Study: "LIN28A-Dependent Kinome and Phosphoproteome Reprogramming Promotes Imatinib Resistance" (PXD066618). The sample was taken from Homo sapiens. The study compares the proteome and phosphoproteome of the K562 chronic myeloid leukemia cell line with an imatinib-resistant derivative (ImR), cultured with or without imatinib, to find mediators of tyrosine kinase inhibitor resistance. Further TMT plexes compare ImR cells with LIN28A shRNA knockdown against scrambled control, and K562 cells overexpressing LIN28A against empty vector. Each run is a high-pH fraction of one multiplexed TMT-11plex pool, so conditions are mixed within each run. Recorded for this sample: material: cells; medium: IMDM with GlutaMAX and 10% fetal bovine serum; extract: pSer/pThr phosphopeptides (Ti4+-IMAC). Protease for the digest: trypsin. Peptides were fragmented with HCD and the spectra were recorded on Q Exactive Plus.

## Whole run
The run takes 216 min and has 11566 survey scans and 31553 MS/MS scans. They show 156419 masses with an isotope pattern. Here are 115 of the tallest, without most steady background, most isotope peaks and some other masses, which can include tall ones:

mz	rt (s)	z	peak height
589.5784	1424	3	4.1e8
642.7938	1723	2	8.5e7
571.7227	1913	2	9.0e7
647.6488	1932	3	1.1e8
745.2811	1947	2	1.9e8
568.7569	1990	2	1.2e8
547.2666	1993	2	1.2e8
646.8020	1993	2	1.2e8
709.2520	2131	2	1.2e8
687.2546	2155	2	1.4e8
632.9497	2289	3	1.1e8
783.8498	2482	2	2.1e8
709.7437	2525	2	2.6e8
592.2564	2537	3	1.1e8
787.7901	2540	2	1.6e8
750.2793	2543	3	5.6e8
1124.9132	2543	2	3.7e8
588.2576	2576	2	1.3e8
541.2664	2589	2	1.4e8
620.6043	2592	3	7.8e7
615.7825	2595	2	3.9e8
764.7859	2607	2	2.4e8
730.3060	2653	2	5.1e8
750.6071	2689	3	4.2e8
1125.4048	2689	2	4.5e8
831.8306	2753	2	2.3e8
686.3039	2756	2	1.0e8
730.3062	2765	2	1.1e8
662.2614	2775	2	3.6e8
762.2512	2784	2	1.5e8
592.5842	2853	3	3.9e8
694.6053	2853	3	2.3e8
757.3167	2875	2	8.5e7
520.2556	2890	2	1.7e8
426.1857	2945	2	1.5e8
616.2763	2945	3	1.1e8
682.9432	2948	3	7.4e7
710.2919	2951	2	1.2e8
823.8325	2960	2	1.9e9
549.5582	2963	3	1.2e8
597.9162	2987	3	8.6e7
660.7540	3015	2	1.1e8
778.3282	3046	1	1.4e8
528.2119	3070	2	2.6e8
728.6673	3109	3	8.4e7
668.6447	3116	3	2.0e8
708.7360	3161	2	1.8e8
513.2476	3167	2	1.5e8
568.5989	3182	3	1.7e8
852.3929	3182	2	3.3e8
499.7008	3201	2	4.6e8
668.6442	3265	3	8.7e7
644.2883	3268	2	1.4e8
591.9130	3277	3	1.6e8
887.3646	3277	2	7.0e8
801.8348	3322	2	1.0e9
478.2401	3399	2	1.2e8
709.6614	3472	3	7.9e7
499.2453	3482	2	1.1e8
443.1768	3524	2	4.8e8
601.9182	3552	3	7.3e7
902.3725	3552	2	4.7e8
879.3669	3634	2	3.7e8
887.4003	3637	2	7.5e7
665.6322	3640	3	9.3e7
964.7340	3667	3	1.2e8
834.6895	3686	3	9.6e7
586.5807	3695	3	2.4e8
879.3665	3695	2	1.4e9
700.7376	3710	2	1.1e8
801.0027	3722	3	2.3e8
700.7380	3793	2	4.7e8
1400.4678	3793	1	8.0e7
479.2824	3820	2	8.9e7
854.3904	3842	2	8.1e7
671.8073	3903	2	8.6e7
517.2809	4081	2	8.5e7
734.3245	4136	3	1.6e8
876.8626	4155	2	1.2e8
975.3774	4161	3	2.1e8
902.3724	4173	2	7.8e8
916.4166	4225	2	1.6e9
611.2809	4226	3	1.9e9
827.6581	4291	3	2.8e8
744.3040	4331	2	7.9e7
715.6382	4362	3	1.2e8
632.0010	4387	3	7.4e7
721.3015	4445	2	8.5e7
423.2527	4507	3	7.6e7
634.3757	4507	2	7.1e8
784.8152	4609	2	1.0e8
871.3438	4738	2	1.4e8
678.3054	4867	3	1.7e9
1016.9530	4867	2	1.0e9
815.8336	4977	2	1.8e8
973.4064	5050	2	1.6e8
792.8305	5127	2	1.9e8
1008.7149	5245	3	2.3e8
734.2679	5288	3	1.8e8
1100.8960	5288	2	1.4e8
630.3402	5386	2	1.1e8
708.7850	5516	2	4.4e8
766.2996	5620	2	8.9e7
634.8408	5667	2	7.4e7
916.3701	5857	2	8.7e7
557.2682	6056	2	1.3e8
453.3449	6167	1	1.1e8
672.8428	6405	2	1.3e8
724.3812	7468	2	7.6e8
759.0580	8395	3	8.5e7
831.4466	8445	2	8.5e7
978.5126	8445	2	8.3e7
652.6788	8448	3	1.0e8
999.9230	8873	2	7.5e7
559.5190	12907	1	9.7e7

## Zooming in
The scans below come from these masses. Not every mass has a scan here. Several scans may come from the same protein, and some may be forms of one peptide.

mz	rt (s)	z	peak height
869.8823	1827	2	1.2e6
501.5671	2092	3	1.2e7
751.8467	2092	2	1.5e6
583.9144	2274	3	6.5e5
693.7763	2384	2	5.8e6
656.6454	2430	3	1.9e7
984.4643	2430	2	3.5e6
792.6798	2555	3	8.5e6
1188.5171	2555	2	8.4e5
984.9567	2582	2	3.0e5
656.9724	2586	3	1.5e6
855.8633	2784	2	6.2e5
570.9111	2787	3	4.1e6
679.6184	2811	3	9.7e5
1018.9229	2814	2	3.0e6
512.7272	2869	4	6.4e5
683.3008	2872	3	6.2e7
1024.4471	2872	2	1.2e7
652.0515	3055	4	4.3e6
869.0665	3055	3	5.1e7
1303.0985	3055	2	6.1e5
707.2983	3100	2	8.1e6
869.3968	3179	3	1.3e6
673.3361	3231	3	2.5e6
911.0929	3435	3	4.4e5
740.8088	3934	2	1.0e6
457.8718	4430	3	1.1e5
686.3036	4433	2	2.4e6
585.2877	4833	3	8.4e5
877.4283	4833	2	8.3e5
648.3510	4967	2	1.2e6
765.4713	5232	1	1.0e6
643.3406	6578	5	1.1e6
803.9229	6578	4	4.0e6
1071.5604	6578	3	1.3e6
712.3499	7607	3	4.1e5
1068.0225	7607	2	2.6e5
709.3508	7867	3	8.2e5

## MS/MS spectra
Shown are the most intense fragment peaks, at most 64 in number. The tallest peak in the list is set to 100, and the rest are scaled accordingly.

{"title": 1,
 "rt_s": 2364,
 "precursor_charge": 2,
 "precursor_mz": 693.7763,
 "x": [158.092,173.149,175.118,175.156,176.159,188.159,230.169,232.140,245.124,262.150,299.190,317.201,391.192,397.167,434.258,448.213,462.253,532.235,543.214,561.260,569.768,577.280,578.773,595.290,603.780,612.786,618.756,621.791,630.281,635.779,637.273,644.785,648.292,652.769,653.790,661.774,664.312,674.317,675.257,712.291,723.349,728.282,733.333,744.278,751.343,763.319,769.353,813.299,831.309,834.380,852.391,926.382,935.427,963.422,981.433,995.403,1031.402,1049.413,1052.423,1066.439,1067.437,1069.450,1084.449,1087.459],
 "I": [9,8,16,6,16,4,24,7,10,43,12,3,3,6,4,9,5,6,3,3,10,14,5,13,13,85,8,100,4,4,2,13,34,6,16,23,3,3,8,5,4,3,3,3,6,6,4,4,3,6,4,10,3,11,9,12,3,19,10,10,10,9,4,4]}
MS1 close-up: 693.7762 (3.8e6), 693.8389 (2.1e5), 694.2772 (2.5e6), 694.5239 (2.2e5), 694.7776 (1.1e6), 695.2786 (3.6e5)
Best match: [TMT6plex]-S[Phospho]YDSSM[Oxidation]ESR, 0.99
Labelled peaks: y1-NH3 (158.092), y1 (175.118), whole tag (230.169), y2-NH3 (245.124), y2 (262.150), y3 (391.192), b1 (397.167), b2-H3PO4 (462.253), a2 (532.235), y5-CH4SO (561.260), b3-H3PO4 (577.280), prec-H3PO4(2+) (644.785), y6-CH4SO (648.292), prec-CH4SO(2+) (661.774), b4-H3PO4 (664.312), b3 (675.257), y6 (712.291), b4-H2O (744.278), b5-H3PO4 (751.343), y7-CH4SO (763.319), b5-H2O (831.309), y8-CH4SO (926.382)

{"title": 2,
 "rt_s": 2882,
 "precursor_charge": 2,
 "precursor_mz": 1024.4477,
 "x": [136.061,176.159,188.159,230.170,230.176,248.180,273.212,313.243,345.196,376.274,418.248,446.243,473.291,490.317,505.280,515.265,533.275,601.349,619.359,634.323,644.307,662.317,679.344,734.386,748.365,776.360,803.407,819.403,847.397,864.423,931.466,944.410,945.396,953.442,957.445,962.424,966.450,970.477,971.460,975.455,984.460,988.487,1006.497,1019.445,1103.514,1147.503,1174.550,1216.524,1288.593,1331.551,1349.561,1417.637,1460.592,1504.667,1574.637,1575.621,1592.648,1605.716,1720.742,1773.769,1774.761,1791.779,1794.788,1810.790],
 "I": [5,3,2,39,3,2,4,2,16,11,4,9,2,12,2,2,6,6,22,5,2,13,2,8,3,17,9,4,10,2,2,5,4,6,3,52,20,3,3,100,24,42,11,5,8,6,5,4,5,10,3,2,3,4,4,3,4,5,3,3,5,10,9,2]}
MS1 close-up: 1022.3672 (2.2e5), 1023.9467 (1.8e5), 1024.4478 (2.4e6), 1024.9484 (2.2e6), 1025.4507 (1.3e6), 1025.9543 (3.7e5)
Best match: [TMT6plex]-DTSENADGQS[Phospho]DENK[TMT6plex], 0.99
Labelled peaks: whole tag (230.170), b1 (345.196), y1 (376.274), a2 (418.248), b2 (446.243), y2-NH3 (473.291), y2 (490.317), a3 (505.280), b3-H2O (515.265), b3 (533.275), y3-H2O (601.349), y3 (619.359), a4 (634.323), b4-H2O (644.307), b4 (662.317), y4 (734.386), a5 (748.365), b5 (776.360), y5-H3PO4 (803.407), a6 (819.403), b6 (847.397), y6-H3PO4 (931.466), b7-H2O (944.410), b7-NH3 (945.396), b7 (962.424), prec-H3PO4(2+) (975.455), y7-H3PO4 (988.487), b8 (1019.445), y8-H3PO4 (1103.514), b9 (1147.503), y9-H3PO4 (1174.550), b10-H3PO4 (1216.524), y10-H3PO4 (1288.593), b11-H3PO4 (1331.551), y11-H3PO4 (1417.637), b12-H3PO4 (1460.592), y12-H3PO4 (1504.667), b13-H3PO4 (1574.637), y13-H3PO4 (1605.716)

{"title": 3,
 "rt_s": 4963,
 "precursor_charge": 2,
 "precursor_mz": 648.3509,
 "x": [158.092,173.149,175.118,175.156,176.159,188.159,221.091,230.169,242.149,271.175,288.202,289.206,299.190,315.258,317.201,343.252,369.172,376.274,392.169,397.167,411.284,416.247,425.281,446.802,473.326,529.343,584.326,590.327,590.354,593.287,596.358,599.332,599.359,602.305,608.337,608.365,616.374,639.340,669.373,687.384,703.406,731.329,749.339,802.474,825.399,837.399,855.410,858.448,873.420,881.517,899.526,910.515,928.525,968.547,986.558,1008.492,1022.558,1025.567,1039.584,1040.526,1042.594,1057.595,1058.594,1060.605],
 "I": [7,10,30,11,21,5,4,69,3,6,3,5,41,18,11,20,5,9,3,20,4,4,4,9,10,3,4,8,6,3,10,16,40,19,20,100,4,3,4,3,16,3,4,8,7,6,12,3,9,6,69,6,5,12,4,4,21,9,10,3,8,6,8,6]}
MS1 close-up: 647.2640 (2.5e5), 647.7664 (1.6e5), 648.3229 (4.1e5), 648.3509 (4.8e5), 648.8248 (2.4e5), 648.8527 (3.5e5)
Best match: [TMT6plex]-S[Phospho]PVSSLQIR, 0.99
Labelled peaks: y1-NH3 (158.092), y1 (175.118), whole tag (230.169), y2-NH3 (271.175), y2 (288.202), a1 (369.172), b1 (397.167), y4 (529.343), b3 (593.287), prec-H3PO4(2+) (599.359), y5 (616.374), prec-H2O(2+) (639.340), b5-H3PO4 (669.373), y6 (703.406), b5-H2O (749.339), y7 (802.474), y8-H2O (881.517), y8 (899.526), b7-H3PO4 (910.515), b7 (1008.492)

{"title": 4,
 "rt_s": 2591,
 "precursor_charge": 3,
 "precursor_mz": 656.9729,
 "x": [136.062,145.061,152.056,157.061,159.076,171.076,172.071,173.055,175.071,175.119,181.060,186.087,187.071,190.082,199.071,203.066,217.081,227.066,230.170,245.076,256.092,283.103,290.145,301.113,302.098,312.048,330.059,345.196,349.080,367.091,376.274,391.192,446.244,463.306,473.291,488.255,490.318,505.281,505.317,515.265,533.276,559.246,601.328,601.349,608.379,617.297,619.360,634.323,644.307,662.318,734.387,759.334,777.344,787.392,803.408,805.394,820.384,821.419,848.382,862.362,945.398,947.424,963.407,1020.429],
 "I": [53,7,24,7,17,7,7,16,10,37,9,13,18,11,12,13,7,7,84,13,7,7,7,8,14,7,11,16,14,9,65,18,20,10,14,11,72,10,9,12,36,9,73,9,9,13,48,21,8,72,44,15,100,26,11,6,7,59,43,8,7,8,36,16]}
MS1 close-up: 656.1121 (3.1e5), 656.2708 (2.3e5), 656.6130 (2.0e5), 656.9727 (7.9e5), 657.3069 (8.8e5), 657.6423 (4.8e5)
Compared with scan 2, the neutral mass is about 78.98 Da lighter. Recurring here: that scan's b1, b2, b3, b4, y1, y2, y3 and y4.
Best match: [TMT6plex]-DTSEN[Deamidated]ADGQSDENK[TMT6plex], 0.99
Labelled peaks: int DG-CO (145.061), int N[Deamidated]A-CO (159.076), int DG (173.055), int SD-CO (175.071), int GQ (186.087), int N[Deamidated]A (187.071), int SE-H2O (199.071), int SD (203.066), int SE (217.081), int EN[Deamidated]-H2O (227.066), whole tag (230.170), int EN[Deamidated] (245.076), int DGQ (301.113), int N[Deamidated]AD (302.098), b1 (345.196), y1 (376.274), b2 (446.244), y2-NH3 (473.291), y2 (490.318), a3 (505.281), b3-H2O (515.265), b3 (533.276), y3-H2O (601.349), y3 (619.360), a4 (634.323), b4-H2O (644.307), b4 (662.318), y4 (734.387), b5-H2O (759.334), b5 (777.344), y5-H2O (803.408), a6 (820.384), y5 (821.419), b6 (848.382), b7-H2O (945.398), b7 (963.407), b8 (1020.429)

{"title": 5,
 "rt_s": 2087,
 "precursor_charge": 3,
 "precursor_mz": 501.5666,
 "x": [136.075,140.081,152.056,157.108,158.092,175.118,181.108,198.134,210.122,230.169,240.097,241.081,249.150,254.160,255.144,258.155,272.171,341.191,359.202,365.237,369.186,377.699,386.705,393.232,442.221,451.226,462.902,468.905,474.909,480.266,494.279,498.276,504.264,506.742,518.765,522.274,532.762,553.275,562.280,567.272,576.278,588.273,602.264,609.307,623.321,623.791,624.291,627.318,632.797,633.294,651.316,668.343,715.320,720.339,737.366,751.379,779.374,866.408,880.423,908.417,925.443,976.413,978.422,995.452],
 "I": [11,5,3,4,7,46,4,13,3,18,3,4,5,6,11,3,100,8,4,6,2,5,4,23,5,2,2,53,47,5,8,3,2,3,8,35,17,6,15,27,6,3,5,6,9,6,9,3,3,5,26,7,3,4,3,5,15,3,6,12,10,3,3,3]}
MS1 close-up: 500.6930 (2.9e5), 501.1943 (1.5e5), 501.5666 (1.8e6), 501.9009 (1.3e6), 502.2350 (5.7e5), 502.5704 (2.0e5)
Best match: [TMT6plex]-YEEQERS[Phospho]PR, 0.99
Labelled peaks: Y immonium (136.075), y1-H2O (157.108), y1-NH3 (158.092), y1 (175.118), whole tag (230.169), y4-H3PO4(2+) (249.150), y2-H2O (254.160), y2-NH3 (255.144), y2 (272.171), y3-H3PO4 (341.191), a1 (365.237), y6-H3PO4(2+) (377.699), b1 (393.232), y7-H3PO4(2+) (442.221), prec-H3PO4(3+) (468.905), a2 (494.279), b2-H2O (504.264), y8-H3PO4(2+) (506.742), b2 (522.274), b6(2+) (532.762), b7-H3PO4(2+) (567.272), a3 (623.321), b3 (651.316), a4 (751.379), b4 (779.374), a5 (880.423), b5 (908.417)

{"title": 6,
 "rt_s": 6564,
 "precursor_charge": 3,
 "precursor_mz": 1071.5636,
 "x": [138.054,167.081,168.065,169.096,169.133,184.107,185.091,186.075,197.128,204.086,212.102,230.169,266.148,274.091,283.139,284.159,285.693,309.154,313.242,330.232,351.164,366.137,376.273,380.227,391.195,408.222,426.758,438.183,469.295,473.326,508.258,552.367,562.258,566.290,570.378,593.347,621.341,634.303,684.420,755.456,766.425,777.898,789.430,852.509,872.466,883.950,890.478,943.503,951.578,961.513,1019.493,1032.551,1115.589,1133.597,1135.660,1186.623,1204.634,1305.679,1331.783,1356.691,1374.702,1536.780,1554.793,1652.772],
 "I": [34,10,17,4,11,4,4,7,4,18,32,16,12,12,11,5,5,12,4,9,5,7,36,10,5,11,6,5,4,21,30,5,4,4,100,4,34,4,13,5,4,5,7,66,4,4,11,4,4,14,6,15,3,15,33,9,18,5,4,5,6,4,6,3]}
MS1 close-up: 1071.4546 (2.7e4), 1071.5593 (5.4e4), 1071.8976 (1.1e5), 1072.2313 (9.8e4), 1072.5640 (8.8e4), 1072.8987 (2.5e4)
Best match: [TMT6plex]-YDIPATAATATS[Phospho]PTPNPVPSVPANPPK[TMT6plex], 0.85 or [TMT6plex]-YDIPATAATATSPT[Phospho]PNPVPSVPANPPK[TMT6plex], 0.15
Labelled peaks under the best match: int PS-H2O (167.081), int PA (169.096), int PV-CO (169.133), int PN-CO (184.107), int PS (185.091), int PV (197.128), int PN (212.102), whole tag (230.169), int VPS-H2O (266.148), int PAN (283.139), int VPS (284.159), y3(2+) (285.693), int PNP (309.154), y1 (376.273), int PNPV (408.222), y6(2+) (426.758), y2 (473.326), b2 (508.258), y3-H2O (552.367), int PSVPAN (566.290), y3 (570.378), a3 (593.347), b3 (621.341), y4 (684.420), y5 (755.456), b5 (789.430), y6 (852.509), b6-H2O (872.466), b6 (890.478), b7-H2O (943.503), y7 (951.578), b7 (961.513), b8 (1032.551), b9-H2O (1115.589), b9 (1133.597), y9 (1135.660), b10-H2O (1186.623), b10 (1204.634), b11 (1305.679), y11 (1331.783), b12-H3PO4 (1374.702), b14-H2O (1652.772)

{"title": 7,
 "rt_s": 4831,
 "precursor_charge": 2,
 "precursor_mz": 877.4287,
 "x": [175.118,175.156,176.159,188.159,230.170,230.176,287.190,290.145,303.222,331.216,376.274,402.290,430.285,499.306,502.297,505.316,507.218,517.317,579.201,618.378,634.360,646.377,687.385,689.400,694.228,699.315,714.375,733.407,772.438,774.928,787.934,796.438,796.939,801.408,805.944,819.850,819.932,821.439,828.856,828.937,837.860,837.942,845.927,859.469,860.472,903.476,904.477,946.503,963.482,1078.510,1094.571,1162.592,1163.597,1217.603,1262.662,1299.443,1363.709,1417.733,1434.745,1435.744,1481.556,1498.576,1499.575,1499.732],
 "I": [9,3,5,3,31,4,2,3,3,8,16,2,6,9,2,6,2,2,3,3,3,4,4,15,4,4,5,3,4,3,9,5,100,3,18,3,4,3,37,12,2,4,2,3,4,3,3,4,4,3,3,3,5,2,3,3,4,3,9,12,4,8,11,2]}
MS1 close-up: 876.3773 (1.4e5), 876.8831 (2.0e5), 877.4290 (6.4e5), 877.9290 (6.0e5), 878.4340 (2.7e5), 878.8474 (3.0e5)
Best match: [TMT6plex]-TVSFS[Phospho]SM[Oxidation]PSEK[TMT6plex], 0.65 or [TMT6plex]-TVSFSS[Phospho]M[Oxidation]PSEK[TMT6plex], 0.20 or [TMT6plex]-TVS[Phospho]FSSM[Oxidation]PSEK[TMT6plex], 0.10
Labelled peaks under the best match: whole tag (230.170), a1 (303.222), b1 (331.216), y1 (376.274), a2 (402.290), b2 (430.285), b3-H2O (499.306), y2 (505.316), b3 (517.317), b4-H2O (646.377), y4 (689.400), b5-H3PO4 (733.407), y5-CH4SO (772.438), y6-CH4SO (859.469)

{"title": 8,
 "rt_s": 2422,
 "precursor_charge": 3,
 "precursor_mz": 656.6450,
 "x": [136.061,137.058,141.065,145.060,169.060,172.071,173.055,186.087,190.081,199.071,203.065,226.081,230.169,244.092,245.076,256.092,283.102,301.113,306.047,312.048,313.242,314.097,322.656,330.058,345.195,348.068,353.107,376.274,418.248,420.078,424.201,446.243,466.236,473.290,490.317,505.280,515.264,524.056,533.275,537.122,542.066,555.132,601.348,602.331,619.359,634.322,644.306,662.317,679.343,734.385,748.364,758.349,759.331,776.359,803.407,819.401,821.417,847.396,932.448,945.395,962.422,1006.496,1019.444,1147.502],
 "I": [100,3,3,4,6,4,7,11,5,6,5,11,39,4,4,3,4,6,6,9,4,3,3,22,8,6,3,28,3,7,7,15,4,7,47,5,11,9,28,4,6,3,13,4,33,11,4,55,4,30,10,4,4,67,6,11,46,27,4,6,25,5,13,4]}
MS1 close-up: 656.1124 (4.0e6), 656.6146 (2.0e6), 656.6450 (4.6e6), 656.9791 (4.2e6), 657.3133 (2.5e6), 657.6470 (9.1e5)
Relative to scan 4, the neutral mass is about 0.98 Da lighter. Shared peaks include that scan's b2, b3, b4, y1, y2, y3, y4 and y5. Moved by the same mass: scan 4's b5 to 776.359, b6 to 847.396, b7 to 962.422, b8 to 1019.444.
Best match: [TMT6plex]-DTSENADGQSDENK[TMT6plex], 0.99
Labelled peaks: int DG-CO (145.060), int DG (173.055), int NA (186.087), int SD (203.065), int EN-H2O (226.081), whole tag (230.169), int EN (244.092), int DE (245.076), int NAD (301.113), b1 (345.195), y1 (376.274), a2 (418.248), b2 (446.243), y6-H2O(2+) (466.236), y2-NH3 (473.290), y2 (490.317), a3 (505.280), b3-H2O (515.264), b3 (533.275), y3-H2O (601.348), y3-NH3 (602.331), y3 (619.359), a4 (634.322), b4-H2O (644.306), b4 (662.317), y4 (734.385), a5 (748.364), b5-H2O (758.349), b5-NH3 (759.331), b5 (776.359), y5-H2O (803.407), a6 (819.401), y5 (821.417), b6 (847.396), y6-NH3 (932.448), b7-NH3 (945.395), b7 (962.422), y7 (1006.496), b8 (1019.444), b9 (1147.502)

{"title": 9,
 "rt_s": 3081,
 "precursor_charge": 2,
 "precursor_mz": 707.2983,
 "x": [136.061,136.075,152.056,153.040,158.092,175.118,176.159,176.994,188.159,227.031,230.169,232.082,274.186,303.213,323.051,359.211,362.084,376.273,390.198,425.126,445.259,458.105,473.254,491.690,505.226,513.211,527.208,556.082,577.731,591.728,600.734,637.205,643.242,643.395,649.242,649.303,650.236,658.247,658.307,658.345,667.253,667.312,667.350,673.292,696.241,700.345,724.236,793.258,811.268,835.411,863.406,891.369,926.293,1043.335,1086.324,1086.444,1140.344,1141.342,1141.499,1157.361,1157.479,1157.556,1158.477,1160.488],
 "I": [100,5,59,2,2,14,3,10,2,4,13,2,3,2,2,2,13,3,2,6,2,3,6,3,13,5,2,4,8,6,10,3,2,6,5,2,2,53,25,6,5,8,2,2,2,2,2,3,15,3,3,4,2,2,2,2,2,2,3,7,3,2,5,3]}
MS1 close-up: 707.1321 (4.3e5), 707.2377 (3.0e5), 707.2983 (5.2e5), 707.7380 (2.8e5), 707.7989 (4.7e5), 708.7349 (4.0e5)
Best match: [TMT6plex]-SQES[Phospho]GYYDR, 0.85
Labelled peaks: Y immonium (136.075), y1-NH3 (158.092), y1 (175.118), whole tag (230.169), b2 (445.259), prec-H3PO4(2+) (658.307), y5 (673.292), b5-H3PO4 (700.345), b6-H3PO4 (863.406), b8-H3PO4 (1141.499)

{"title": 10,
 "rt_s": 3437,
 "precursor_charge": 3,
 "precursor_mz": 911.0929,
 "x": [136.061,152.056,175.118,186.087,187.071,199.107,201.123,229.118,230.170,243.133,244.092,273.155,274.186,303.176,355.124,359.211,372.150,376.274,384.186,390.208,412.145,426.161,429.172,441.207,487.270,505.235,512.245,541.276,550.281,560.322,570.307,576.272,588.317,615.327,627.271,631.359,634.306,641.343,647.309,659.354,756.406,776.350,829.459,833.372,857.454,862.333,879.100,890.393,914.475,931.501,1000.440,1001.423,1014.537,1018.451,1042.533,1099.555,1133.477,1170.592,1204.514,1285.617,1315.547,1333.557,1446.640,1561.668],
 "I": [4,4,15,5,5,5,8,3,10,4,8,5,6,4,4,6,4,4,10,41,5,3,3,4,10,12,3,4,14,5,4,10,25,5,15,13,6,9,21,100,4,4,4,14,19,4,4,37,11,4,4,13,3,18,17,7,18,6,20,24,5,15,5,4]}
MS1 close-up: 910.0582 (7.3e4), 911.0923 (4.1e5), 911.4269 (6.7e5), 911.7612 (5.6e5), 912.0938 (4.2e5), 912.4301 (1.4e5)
Best match: [TMT6plex]-EQTAPTGQGADIEADQGGEAADSQR, 0.99
Labelled peaks: y1 (175.118), int GQ (186.087), int AD (187.071), int PT (199.107), int DI-CO (201.123), int DI (229.118), whole tag (230.170), int IE (243.133), int DQ (244.092), y2 (303.176), b1 (359.211), int QGAD (372.150), int PTGQ (384.186), y3 (390.208), int PTGQG (441.207), b2 (487.270), y4 (505.235), int PTGQGA (512.245), a3 (560.322), b3-H2O (570.307), y5 (576.272), b3 (588.317), a4 (631.359), b4-H2O (641.343), y6 (647.309), b4 (659.354), b5 (756.406), y7 (776.350), a6 (829.459), y8 (833.372), b6 (857.454), y9 (890.393), b7 (914.475), y10-H2O (1000.440), y10-NH3 (1001.423), a8 (1014.537), y10 (1018.451), b8 (1042.533), b9 (1099.555), y11 (1133.477), b10 (1170.592), y12 (1204.514), b11 (1285.617), y13-H2O (1315.547), y13 (1333.557), y14 (1446.640), y15 (1561.668)

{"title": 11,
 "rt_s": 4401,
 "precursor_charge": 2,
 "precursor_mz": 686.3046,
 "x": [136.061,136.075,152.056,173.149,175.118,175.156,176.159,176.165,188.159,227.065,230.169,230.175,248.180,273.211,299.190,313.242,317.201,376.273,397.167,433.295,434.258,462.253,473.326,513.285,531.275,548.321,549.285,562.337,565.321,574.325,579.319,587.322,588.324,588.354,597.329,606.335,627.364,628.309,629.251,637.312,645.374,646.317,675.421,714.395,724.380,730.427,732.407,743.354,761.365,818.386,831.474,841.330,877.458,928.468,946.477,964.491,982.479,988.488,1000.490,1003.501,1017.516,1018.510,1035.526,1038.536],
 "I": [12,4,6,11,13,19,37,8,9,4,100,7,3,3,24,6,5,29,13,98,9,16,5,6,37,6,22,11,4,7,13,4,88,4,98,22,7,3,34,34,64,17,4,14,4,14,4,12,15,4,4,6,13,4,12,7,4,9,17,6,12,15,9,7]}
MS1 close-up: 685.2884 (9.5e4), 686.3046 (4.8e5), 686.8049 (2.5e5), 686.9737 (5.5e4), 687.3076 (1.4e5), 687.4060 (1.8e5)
Best match: [TMT6plex]-S[Phospho]YS[Phospho]PDGK[TMT6plex], 0.99
Labelled peaks: Y immonium (136.075), whole tag (230.169), y1 (376.273), b1 (397.167), y2 (433.295), b2-H3PO4 (462.253), y3 (548.321), y4-H2O (627.364), b3-H3PO4 (629.251), prec-H3PO4(2+) (637.312), y4 (645.374), y5-H3PO4 (714.395), b5-H3PO4 (841.330), y6-H3PO4 (877.458)

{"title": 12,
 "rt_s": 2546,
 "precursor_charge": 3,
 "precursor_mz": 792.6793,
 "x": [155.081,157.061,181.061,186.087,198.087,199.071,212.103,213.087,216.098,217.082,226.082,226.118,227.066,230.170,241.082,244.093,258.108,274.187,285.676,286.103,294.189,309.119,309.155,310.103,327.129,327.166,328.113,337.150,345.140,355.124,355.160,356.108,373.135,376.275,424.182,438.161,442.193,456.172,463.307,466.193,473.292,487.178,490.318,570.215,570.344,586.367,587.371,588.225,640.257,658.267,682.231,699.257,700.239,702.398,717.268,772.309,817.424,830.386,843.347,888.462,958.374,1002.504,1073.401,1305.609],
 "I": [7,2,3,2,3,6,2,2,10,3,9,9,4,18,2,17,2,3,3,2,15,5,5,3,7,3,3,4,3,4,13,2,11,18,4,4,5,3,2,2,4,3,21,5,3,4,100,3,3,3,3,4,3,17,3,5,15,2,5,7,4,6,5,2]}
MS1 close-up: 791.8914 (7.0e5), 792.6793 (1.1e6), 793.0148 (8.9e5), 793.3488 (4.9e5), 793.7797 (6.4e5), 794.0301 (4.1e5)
Best match: NEENTEPGAESSENADDPNK[TMT6plex], 0.99
Labelled peaks: int PG (155.081), int NA (186.087), int ES-H2O (199.071), int PN (212.103), int DP (213.087), a2 (216.098), int ES (217.082), b2-H2O (226.082), int PGA (226.118), b2-NH3 (227.066), whole tag (230.170), b2 (244.093), int GAE (258.108), y3-NH3(2+) (285.676), y3(2+) (294.189), int DPN (327.129), int DDP (328.113), a3 (345.140), b3-H2O (355.124), int EPGA (355.160), b3-NH3 (356.108), b3 (373.135), y1 (376.275), int NTEP (442.193), y2-NH3 (473.292), b4 (487.178), y2 (490.318), b5-H2O (570.215), y3-NH3 (570.344), y3 (587.371), b5 (588.225), b6-H2O (699.257), b6-NH3 (700.239), y4 (702.398), b6 (717.268), y5 (817.424), y14(2+) (830.386), y6 (888.462), y7 (1002.504), y10 (1305.609)

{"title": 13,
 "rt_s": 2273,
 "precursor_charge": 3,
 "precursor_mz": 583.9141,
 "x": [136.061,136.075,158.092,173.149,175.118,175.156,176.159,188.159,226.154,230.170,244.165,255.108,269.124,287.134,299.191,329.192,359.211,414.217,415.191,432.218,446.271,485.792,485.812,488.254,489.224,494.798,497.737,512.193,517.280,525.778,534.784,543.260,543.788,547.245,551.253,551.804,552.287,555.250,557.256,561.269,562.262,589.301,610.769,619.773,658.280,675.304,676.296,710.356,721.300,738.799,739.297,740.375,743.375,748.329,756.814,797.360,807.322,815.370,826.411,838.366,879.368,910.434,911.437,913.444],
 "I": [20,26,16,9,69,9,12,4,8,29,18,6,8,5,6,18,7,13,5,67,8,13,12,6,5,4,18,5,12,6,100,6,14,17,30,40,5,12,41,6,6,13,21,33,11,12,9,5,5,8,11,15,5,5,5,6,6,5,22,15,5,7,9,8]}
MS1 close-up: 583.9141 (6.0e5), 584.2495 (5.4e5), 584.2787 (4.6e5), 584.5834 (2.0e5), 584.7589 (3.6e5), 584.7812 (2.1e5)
Best match: [TMT6plex]-SDEDRY[Phospho]QN[Deamidated]GAER, 0.35
Labelled peaks: Y immonium (136.075), y1-NH3 (158.092), y1 (175.118), whole tag (230.170), y2-NH3 (287.134), b2-H2O (414.217), y4-NH3 (415.191), y4 (432.218), b3-H2O (543.260), y5 (547.245), prec-H3PO4(3+) (551.253), b3 (561.269), b4-H2O (658.280), y6 (675.304), b4 (676.296), b5-NH3 (815.370)

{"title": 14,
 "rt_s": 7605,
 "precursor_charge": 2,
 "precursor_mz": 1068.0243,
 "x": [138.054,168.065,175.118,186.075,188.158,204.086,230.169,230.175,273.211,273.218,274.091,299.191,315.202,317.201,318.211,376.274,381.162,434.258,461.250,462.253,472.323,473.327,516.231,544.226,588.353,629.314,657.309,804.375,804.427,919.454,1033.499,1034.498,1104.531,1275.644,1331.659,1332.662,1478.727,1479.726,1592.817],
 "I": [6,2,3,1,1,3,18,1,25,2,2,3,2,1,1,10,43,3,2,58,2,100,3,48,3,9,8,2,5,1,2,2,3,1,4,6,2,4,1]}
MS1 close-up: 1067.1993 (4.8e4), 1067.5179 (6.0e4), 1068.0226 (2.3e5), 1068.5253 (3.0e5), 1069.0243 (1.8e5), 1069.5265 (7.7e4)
Best match: [TMT6plex]-C[Trioxidation]YLFGGLANDSEDPK[TMT6plex], 0.90
Labelled peaks: whole tag (230.169), y1 (376.274), b1 (381.162), y2 (473.327), a2 (516.231), b2 (544.226), y3 (588.353), a3 (629.314), b3 (657.309), b4 (804.375), y5 (804.427), y6 (919.454), y7 (1033.499), y7 13C (1034.498), y8 (1104.531), y11 (1331.659), y11 13C (1332.662), y12 (1478.727)

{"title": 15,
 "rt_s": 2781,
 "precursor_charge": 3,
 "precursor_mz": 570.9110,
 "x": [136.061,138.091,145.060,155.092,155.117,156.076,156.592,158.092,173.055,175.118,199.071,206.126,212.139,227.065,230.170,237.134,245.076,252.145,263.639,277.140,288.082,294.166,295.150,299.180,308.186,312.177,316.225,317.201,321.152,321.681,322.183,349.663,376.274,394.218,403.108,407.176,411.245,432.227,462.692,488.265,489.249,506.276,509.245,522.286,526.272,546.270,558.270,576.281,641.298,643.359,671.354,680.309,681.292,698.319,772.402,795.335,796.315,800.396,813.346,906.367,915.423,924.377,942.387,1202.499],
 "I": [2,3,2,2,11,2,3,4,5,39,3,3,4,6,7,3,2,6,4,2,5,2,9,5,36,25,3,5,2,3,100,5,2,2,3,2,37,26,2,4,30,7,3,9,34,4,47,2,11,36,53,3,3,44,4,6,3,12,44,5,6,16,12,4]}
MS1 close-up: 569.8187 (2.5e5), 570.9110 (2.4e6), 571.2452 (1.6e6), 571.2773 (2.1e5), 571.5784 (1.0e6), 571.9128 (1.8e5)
Best match: [TMT6plex]-SDGS[Phospho]LEDGDDVHR, 0.99
Labelled peaks: int DG-CO (145.060), y2(2+) (156.592), y1-NH3 (158.092), int DG (173.055), y1 (175.118), y3(2+) (206.126), int ED-H2O (227.065), whole tag (230.170), int VH (237.134), int ED (245.076), y4(2+) (263.639), int DGD (288.082), y2-H2O (294.166), y2-NH3 (295.150), y2 (312.177), b1 (317.201), y5(2+) (321.152), y6(2+) (349.663), y3-NH3 (394.218), int DGDD (403.108), y7(2+) (407.176), y3 (411.245), b2 (432.227), y8-H2O(2+) (462.692), b3 (489.249), y4-NH3 (509.245), y4 (526.272), b4-H3PO4 (558.270), y5 (641.298), b5-H3PO4 (671.354), y6-H2O (680.309), y6-NH3 (681.292), y6 (698.319), y7-H2O (795.335), y7-NH3 (796.315), b6-H3PO4 (800.396), y7 (813.346), b7-H3PO4 (915.423), y8-H2O (924.377), y8 (942.387), b10-H3PO4 (1202.499)

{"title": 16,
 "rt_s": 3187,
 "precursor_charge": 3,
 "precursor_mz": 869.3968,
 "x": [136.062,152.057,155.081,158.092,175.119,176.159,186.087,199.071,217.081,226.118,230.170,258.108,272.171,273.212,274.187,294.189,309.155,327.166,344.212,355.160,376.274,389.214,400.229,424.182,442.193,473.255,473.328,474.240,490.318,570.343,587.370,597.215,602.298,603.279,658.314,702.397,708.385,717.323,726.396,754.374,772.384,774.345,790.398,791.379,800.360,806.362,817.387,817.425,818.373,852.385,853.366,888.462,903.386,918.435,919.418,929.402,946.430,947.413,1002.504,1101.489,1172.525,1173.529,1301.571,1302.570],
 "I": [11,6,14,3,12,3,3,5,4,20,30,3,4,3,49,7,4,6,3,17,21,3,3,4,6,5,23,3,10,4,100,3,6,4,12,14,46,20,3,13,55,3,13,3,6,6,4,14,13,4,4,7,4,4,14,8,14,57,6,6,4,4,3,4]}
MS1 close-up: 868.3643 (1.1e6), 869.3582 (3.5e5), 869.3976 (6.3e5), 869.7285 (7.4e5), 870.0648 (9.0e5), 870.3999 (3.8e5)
Relative to scan 12, this peptide measures about 230.15 Da heavier. The peaks in common include that scan's y1, y2, y3, y3(2+), y4, y5, y6 and y7. Shifted by that mass: scan 12's b4 to 717.323, b5 to 818.373, b6 to 947.413.
Best match: [TMT6plex]-NEEN[Deamidated]TEPGAESSENADDPNK[TMT6plex], 0.95
Labelled peaks: int PG (155.081), int NA-CO (158.092), int NA (186.087), int N[Deamidated]T-H2O (199.071), int N[Deamidated]T (217.081), int PGA (226.118), whole tag (230.170), int GAE (258.108), y3(2+) (294.189), b1 (344.212), int EPGA (355.160), y1 (376.274), int PGAES (442.193), b2 (473.255), y2 (490.318), y3-NH3 (570.343), y3 (587.370), b3 (602.298), y4 (702.397), b4 (717.323), b5-H2O (800.360), y5 (817.425), b5 (818.373), y6 (888.462), a6 (919.418), b6-H2O (929.402), b6 (947.413), y7 (1002.504), b8 (1101.489), b9 (1172.525), b9 13C (1173.529), b10 (1301.571), b10 13C (1302.570)

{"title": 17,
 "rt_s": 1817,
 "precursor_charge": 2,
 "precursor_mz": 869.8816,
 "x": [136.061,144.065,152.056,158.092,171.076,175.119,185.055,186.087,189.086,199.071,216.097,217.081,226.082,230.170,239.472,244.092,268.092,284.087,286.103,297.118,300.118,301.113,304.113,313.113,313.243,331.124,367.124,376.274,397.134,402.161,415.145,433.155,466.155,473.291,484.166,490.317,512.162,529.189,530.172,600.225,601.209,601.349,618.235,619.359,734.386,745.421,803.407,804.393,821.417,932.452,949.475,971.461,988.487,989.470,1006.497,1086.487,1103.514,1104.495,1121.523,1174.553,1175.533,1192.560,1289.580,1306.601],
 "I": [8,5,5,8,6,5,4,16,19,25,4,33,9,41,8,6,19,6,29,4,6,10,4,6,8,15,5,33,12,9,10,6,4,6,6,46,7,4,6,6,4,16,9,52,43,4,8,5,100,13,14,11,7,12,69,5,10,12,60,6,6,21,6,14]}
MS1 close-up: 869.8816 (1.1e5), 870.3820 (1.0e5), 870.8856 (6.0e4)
Compared with scan 8, this peptide measures about 229.16 Da lighter. The peaks in common include that scan's y1, y2, y3, y4, y5 and y7. Moved by the same mass: scan 8's b2 to 217.081, b3 to 304.113, b4 to 433.155, b6 to 618.235.
Best match: DTSENADGQSDENK[TMT6plex], 0.99
Labelled peaks: int NA-CO (158.092), int NA (186.087), a2 (189.086), b2-H2O (199.071), int QS (216.097), b2 (217.081), int EN-H2O (226.082), whole tag (230.170), int EN (244.092), b3-H2O (286.103), int NAD (301.113), b3 (304.113), int SEN-H2O (313.113), int SEN (331.124), y1 (376.274), int SENA (402.161), b4-H2O (415.145), b4 (433.155), y2-NH3 (473.291), y2 (490.317), b5-H2O (529.189), b5-NH3 (530.172), b6-H2O (600.225), b6-NH3 (601.209), y3-H2O (601.349), b6 (618.235), y3 (619.359), y4 (734.386), y5-H2O (803.407), y5-NH3 (804.393), y5 (821.417), y6-NH3 (932.452), y6 (949.475), y7-H2O (988.487), y7-NH3 (989.470), y7 (1006.497), y8-H2O (1103.514), y8-NH3 (1104.495), y8 (1121.523), y9-H2O (1174.553), y9-NH3 (1175.533), y9 (1192.560), y10-NH3 (1289.580), y10 (1306.601)

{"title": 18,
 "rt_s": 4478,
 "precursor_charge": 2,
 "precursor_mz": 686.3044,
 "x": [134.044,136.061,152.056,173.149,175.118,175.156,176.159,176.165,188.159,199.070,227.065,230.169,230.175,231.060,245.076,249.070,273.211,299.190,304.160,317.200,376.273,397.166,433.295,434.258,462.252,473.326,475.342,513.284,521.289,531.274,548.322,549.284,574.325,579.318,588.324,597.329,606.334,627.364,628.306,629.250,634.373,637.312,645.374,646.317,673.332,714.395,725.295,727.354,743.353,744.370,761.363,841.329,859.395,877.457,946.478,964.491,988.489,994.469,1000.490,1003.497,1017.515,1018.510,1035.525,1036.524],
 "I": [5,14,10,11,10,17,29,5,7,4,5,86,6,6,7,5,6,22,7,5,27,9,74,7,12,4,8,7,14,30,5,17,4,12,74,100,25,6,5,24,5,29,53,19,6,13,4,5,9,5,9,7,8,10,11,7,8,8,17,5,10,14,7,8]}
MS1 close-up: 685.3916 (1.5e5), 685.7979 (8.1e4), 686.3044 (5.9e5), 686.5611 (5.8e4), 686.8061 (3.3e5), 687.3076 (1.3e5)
Same precursor as scan 11. Recurring here: scan 11's b1, y1, y2, y3 and y4.
Best match: [TMT6plex]-S[Phospho]YS[Phospho]PDGK[TMT6plex], 0.99
Labelled peaks: whole tag (230.169), y1 (376.273), b1 (397.166), y2 (433.295), b2-H3PO4 (462.252), y3 (548.322), y4-H2O (627.364), b3-H3PO4 (629.250), prec-H3PO4(2+) (637.312), y4 (645.374), y5-H3PO4 (714.395), b5-H3PO4 (841.329), y6-H3PO4 (877.457)

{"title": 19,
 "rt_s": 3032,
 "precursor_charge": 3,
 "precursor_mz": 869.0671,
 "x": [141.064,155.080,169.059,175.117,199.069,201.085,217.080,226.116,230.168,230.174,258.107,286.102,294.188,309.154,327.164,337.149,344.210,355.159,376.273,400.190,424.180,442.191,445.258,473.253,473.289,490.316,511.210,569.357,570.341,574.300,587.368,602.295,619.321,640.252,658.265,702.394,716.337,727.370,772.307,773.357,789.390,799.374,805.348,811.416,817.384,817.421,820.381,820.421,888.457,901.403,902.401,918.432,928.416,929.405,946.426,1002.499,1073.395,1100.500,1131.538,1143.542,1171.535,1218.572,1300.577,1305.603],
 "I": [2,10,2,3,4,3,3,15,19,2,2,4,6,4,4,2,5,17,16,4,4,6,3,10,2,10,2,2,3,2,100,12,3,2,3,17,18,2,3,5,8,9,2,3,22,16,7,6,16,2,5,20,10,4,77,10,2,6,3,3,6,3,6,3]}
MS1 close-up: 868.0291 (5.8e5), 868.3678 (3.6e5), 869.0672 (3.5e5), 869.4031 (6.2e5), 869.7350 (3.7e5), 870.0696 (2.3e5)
Compared with scan 12, this peptide measures about 229.16 Da heavier. Recurring here: scan 12's y2, y3, y3(2+), y4, y5, y6, y7 and y10. Moved by the same mass: that scan's b2 to 473.253, b3 to 602.295, b4 to 716.337, b5 to 817.384, b6 to 946.426.
Best match: [TMT6plex]-NEENTEPGAESSENADDPNK[TMT6plex], 0.99
Labelled peaks: int PG (155.080), int ES-H2O (199.069), int AE (201.085), int ES (217.080), int PGA (226.116), whole tag (230.168), int GAE (258.107), y3(2+) (294.188), b1 (344.210), int EPGA (355.159), y1 (376.273), int NTEP (442.191), a2 (445.258), b2 (473.253), y2-NH3 (473.289), y2 (490.316), y3-H2O (569.357), y3-NH3 (570.341), a3 (574.300), y3 (587.368), b3 (602.295), y4 (702.394), b4 (716.337), a5 (789.390), b5-H2O (799.374), b5 (817.384), y5 (817.421), y6 (888.457), a6 (918.432), b6-H2O (928.416), b6-NH3 (929.405), b6 (946.426), y7 (1002.499), b8 (1100.500), y8 (1131.538), a9 (1143.542), b9 (1171.535), y9 (1218.572), b10 (1300.577), y10 (1305.603)

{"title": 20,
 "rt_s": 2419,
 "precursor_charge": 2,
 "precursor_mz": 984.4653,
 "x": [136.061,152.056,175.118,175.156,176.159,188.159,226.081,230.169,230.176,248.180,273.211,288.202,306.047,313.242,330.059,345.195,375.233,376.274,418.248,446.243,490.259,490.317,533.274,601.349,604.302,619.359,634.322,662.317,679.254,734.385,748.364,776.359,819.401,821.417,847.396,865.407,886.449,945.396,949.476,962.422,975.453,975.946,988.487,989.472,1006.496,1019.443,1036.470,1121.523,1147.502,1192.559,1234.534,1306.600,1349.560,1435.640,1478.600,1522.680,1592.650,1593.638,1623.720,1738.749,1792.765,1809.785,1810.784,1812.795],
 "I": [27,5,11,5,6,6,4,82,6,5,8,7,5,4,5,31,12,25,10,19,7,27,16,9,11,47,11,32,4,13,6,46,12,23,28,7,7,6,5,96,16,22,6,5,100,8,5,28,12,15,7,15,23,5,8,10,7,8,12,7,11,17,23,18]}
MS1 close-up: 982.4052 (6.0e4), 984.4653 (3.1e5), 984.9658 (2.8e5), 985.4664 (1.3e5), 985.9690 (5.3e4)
Same neutral mass as scan 8, in a different charge state and at about the same time. Recurring here: scan 8's b8, b9, y1, y2, y3, y4, y5 and y7.
Best match: [TMT6plex]-DTSENADGQSDENK[TMT6plex], 0.99
Labelled peaks: whole tag (230.169), b1 (345.195), y1 (376.274), a2 (418.248), b2 (446.243), y2 (490.317), b3 (533.274), y3-H2O (601.349), y3 (619.359), a4 (634.322), b4 (662.317), y4 (734.385), a5 (748.364), b5 (776.359), a6 (819.401), y5 (821.417), b6 (847.396), b7-NH3 (945.396), y6 (949.476), b7 (962.422), prec-H2O(2+) (975.453), prec-NH3(2+) (975.946), y7-H2O (988.487), y7-NH3 (989.472), y7 (1006.496), b8 (1019.443), y8 (1121.523), b9 (1147.502), y9 (1192.559), b10 (1234.534), y10 (1306.600), b11 (1349.560), y11 (1435.640), b12 (1478.600), y12 (1522.680), b13 (1592.650), y13 (1623.720)

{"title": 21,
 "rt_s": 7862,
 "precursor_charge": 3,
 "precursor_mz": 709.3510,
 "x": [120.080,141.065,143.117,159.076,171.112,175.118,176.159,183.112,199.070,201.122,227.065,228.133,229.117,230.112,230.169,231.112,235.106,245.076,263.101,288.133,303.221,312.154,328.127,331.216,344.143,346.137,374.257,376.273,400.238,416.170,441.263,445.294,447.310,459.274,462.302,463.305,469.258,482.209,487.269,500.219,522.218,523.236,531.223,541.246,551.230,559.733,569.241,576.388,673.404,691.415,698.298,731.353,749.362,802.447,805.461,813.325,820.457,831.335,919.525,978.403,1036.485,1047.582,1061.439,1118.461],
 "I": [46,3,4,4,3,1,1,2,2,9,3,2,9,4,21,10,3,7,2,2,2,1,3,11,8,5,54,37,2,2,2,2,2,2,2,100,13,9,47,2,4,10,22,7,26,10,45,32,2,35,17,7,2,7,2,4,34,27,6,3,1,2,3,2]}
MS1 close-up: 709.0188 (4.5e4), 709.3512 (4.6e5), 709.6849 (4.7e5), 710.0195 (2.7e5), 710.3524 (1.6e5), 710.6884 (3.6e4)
Best match: unassigned

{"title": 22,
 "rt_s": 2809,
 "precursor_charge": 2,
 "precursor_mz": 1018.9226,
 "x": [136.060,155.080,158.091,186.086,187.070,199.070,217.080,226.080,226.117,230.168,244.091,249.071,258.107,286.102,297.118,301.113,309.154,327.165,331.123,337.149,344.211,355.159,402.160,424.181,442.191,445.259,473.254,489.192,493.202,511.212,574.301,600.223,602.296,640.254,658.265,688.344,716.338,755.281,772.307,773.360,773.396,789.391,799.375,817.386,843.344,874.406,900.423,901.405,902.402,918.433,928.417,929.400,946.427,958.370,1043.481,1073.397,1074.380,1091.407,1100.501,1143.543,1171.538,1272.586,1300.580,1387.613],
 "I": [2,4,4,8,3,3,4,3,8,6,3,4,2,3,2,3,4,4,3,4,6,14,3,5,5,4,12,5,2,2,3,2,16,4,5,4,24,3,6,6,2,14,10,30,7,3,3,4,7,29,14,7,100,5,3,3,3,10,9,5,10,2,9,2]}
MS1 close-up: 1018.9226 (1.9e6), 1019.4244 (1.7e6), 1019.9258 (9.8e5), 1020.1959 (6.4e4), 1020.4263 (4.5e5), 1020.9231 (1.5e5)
Against scan 19, the neutral mass is about 568.35 Da lighter. Recurring here: scan 19's b2, b3, b4, b5, b6, b8, b9 and b10. Moved by the same mass: scan 19's y5 to 249.071 (y2 here).
Best match: [TMT6plex]-NEENTEPGAESSENADD, 0.99
Labelled peaks: int PG (155.080), int NA-CO (158.091), int NA (186.086), int AD (187.070), int ES-H2O (199.070), int ES (217.080), int EN-H2O (226.080), int PGA (226.117), whole tag (230.168), int EN (244.091), y2 (249.071), int GAE (258.107), int NAD (301.113), int SEN (331.123), b1 (344.211), int EPGA (355.159), int SENA (402.160), int NTEP (442.191), a2 (445.259), b2 (473.254), a3 (574.301), b3 (602.296), a4 (688.344), b4 (716.338), a5 (789.391), b5-H2O (799.375), b5 (817.386), a6 (918.433), b6-H2O (928.417), b6-NH3 (929.400), b6 (946.427), b7 (1043.481), y11-H2O (1073.397), y11-NH3 (1074.380), y11 (1091.407), b8 (1100.501), a9 (1143.543), b9 (1171.538), a10 (1272.586), b10 (1300.580), b11 (1387.613)

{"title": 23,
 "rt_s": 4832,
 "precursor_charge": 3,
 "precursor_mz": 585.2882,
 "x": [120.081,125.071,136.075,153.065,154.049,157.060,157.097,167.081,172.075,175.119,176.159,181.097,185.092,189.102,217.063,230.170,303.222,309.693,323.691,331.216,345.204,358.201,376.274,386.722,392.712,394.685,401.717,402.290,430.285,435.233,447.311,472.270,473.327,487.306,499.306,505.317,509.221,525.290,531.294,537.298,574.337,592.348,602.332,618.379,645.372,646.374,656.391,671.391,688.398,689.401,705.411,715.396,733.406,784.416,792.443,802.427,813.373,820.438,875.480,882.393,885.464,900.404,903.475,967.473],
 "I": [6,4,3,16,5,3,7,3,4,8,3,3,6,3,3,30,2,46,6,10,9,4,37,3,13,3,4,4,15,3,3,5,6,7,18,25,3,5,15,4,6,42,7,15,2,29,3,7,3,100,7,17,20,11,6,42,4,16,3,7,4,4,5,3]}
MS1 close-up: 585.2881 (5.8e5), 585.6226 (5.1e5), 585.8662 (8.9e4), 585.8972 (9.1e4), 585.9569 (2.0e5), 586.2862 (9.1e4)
Best match: [TMT6plex]-TVS[Phospho]FSSM[Oxidation]PSEK[TMT6plex], 0.99
Labelled peaks: F immonium (120.081), int PS-CO (157.097), int PS-H2O (167.081), int PS (185.092), whole tag (230.170), a1 (303.222), b1 (331.216), y4(2+) (345.204), y1 (376.274), a2 (402.290), b2 (430.285), y2-H2O (487.306), b3-H3PO4 (499.306), y2 (505.317), y3-H2O (574.337), y3 (592.348), b4-H3PO4 (646.374), y4-H2O (671.391), y4 (689.401), b5-H3PO4 (733.406), b5-H2O (813.373), b6-H3PO4 (820.438), b6-H2O (900.404), b7-H3PO4 (967.473)

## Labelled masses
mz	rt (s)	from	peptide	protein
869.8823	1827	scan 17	DTSENADGQSDENK[TMT6plex]	MATR3
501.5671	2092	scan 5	[TMT6plex]-YEEQERS[Phospho]PR	CWC22
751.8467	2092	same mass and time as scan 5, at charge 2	[TMT6plex]-YEEQERS[Phospho]PR	CWC22
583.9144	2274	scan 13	[TMT6plex]-SDEDRY[Phospho]QN[Deamidated]GAER (only a guess)	CWC22, if the peptide is right
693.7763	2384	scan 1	[TMT6plex]-S[Phospho]YDSSM[Oxidation]ESR	CWC22
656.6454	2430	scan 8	[TMT6plex]-DTSENADGQSDENK[TMT6plex]	MATR3
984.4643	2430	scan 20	[TMT6plex]-DTSENADGQSDENK[TMT6plex]	MATR3
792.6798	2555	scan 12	NEENTEPGAESSENADDPNK[TMT6plex]	MATR3
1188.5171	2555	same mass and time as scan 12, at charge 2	NEENTEPGAESSENADDPNK[TMT6plex]	MATR3
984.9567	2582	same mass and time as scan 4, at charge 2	[TMT6plex]-DTSEN[Deamidated]ADGQSDENK[TMT6plex]	MATR3
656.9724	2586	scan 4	[TMT6plex]-DTSEN[Deamidated]ADGQSDENK[TMT6plex]	MATR3
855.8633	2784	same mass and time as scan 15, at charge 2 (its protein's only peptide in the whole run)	[TMT6plex]-SDGS[Phospho]LEDGDDVHR	SERINC1 (rests on one peptide)
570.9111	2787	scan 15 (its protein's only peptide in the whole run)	[TMT6plex]-SDGS[Phospho]LEDGDDVHR	SERINC1 (rests on one peptide)
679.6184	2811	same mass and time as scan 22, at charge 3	[TMT6plex]-NEENTEPGAESSENADD	MATR3
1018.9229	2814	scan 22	[TMT6plex]-NEENTEPGAESSENADD	MATR3
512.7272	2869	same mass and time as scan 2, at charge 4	[TMT6plex]-DTSENADGQS[Phospho]DENK[TMT6plex]	MATR3
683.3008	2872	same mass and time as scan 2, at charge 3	[TMT6plex]-DTSENADGQS[Phospho]DENK[TMT6plex]	MATR3
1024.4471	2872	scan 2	[TMT6plex]-DTSENADGQS[Phospho]DENK[TMT6plex]	MATR3
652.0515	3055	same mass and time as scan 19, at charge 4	[TMT6plex]-NEENTEPGAESSENADDPNK[TMT6plex]	MATR3
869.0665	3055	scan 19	[TMT6plex]-NEENTEPGAESSENADDPNK[TMT6plex]	MATR3
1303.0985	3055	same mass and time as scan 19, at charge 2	[TMT6plex]-NEENTEPGAESSENADDPNK[TMT6plex]	MATR3
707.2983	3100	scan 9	[TMT6plex]-SQES[Phospho]GYYDR	MATR3
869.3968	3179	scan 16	[TMT6plex]-NEEN[Deamidated]TEPGAESSENADDPNK[TMT6plex]	MATR3
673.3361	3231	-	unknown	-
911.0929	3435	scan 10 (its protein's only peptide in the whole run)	[TMT6plex]-EQTAPTGQGADIEADQGGEAADSQR	CCDC8 (rests on one peptide)
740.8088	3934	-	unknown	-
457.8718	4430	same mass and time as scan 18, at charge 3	[TMT6plex]-S[Phospho]YS[Phospho]PDGK[TMT6plex]	MATR3
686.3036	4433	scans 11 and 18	[TMT6plex]-S[Phospho]YS[Phospho]PDGK[TMT6plex]	MATR3
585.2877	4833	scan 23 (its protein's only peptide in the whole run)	[TMT6plex]-TVS[Phospho]FSSM[Oxidation]PSEK[TMT6plex]	PLCL1 (rests on one peptide)
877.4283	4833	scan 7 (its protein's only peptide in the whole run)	[TMT6plex]-TVSFS[Phospho]SM[Oxidation]PSEK[TMT6plex] (site uncertain)	PLCL1 (rests on one peptide)
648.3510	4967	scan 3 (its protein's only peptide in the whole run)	[TMT6plex]-S[Phospho]PVSSLQIR	MLLT10 (rests on one peptide)
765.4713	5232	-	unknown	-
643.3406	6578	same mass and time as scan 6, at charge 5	[TMT6plex]-YDIPATAATATS[Phospho]PTPNPVPSVPANPPK[TMT6plex] (site uncertain)	HCFC1
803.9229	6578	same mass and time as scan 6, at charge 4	[TMT6plex]-YDIPATAATATS[Phospho]PTPNPVPSVPANPPK[TMT6plex] (site uncertain)	HCFC1
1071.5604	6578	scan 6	[TMT6plex]-YDIPATAATATS[Phospho]PTPNPVPSVPANPPK[TMT6plex] (site uncertain)	HCFC1
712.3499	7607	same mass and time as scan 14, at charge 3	[TMT6plex]-C[Trioxidation]YLFGGLANDSEDPK[TMT6plex]	HCFC1
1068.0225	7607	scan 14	[TMT6plex]-C[Trioxidation]YLFGGLANDSEDPK[TMT6plex]	HCFC1
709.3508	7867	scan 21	unknown	-

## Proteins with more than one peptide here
- Scans 1 and 5: 2 peptides of Pre-mRNA-splicing factor CWC22 homolog (CWC22, Q9HCG8). These scans cover residues 33-41 and 61-69 of its 908 residues. Scan 13 may belong here too.
- Scans 2, 4, 8, 9, 11, 12, 16, 17, 18, 19, 20 and 22: 5 peptides of Matrin-3 (MATR3, P43243). These scans cover residues 208-216, 596-602 and 737-770 of its 847 residues.
- Scans 6 and 14: 2 peptides of Host cell factor 1 (HCFC1, P51610). These scans cover residues 149-163 and 400-426 of its 2035 residues.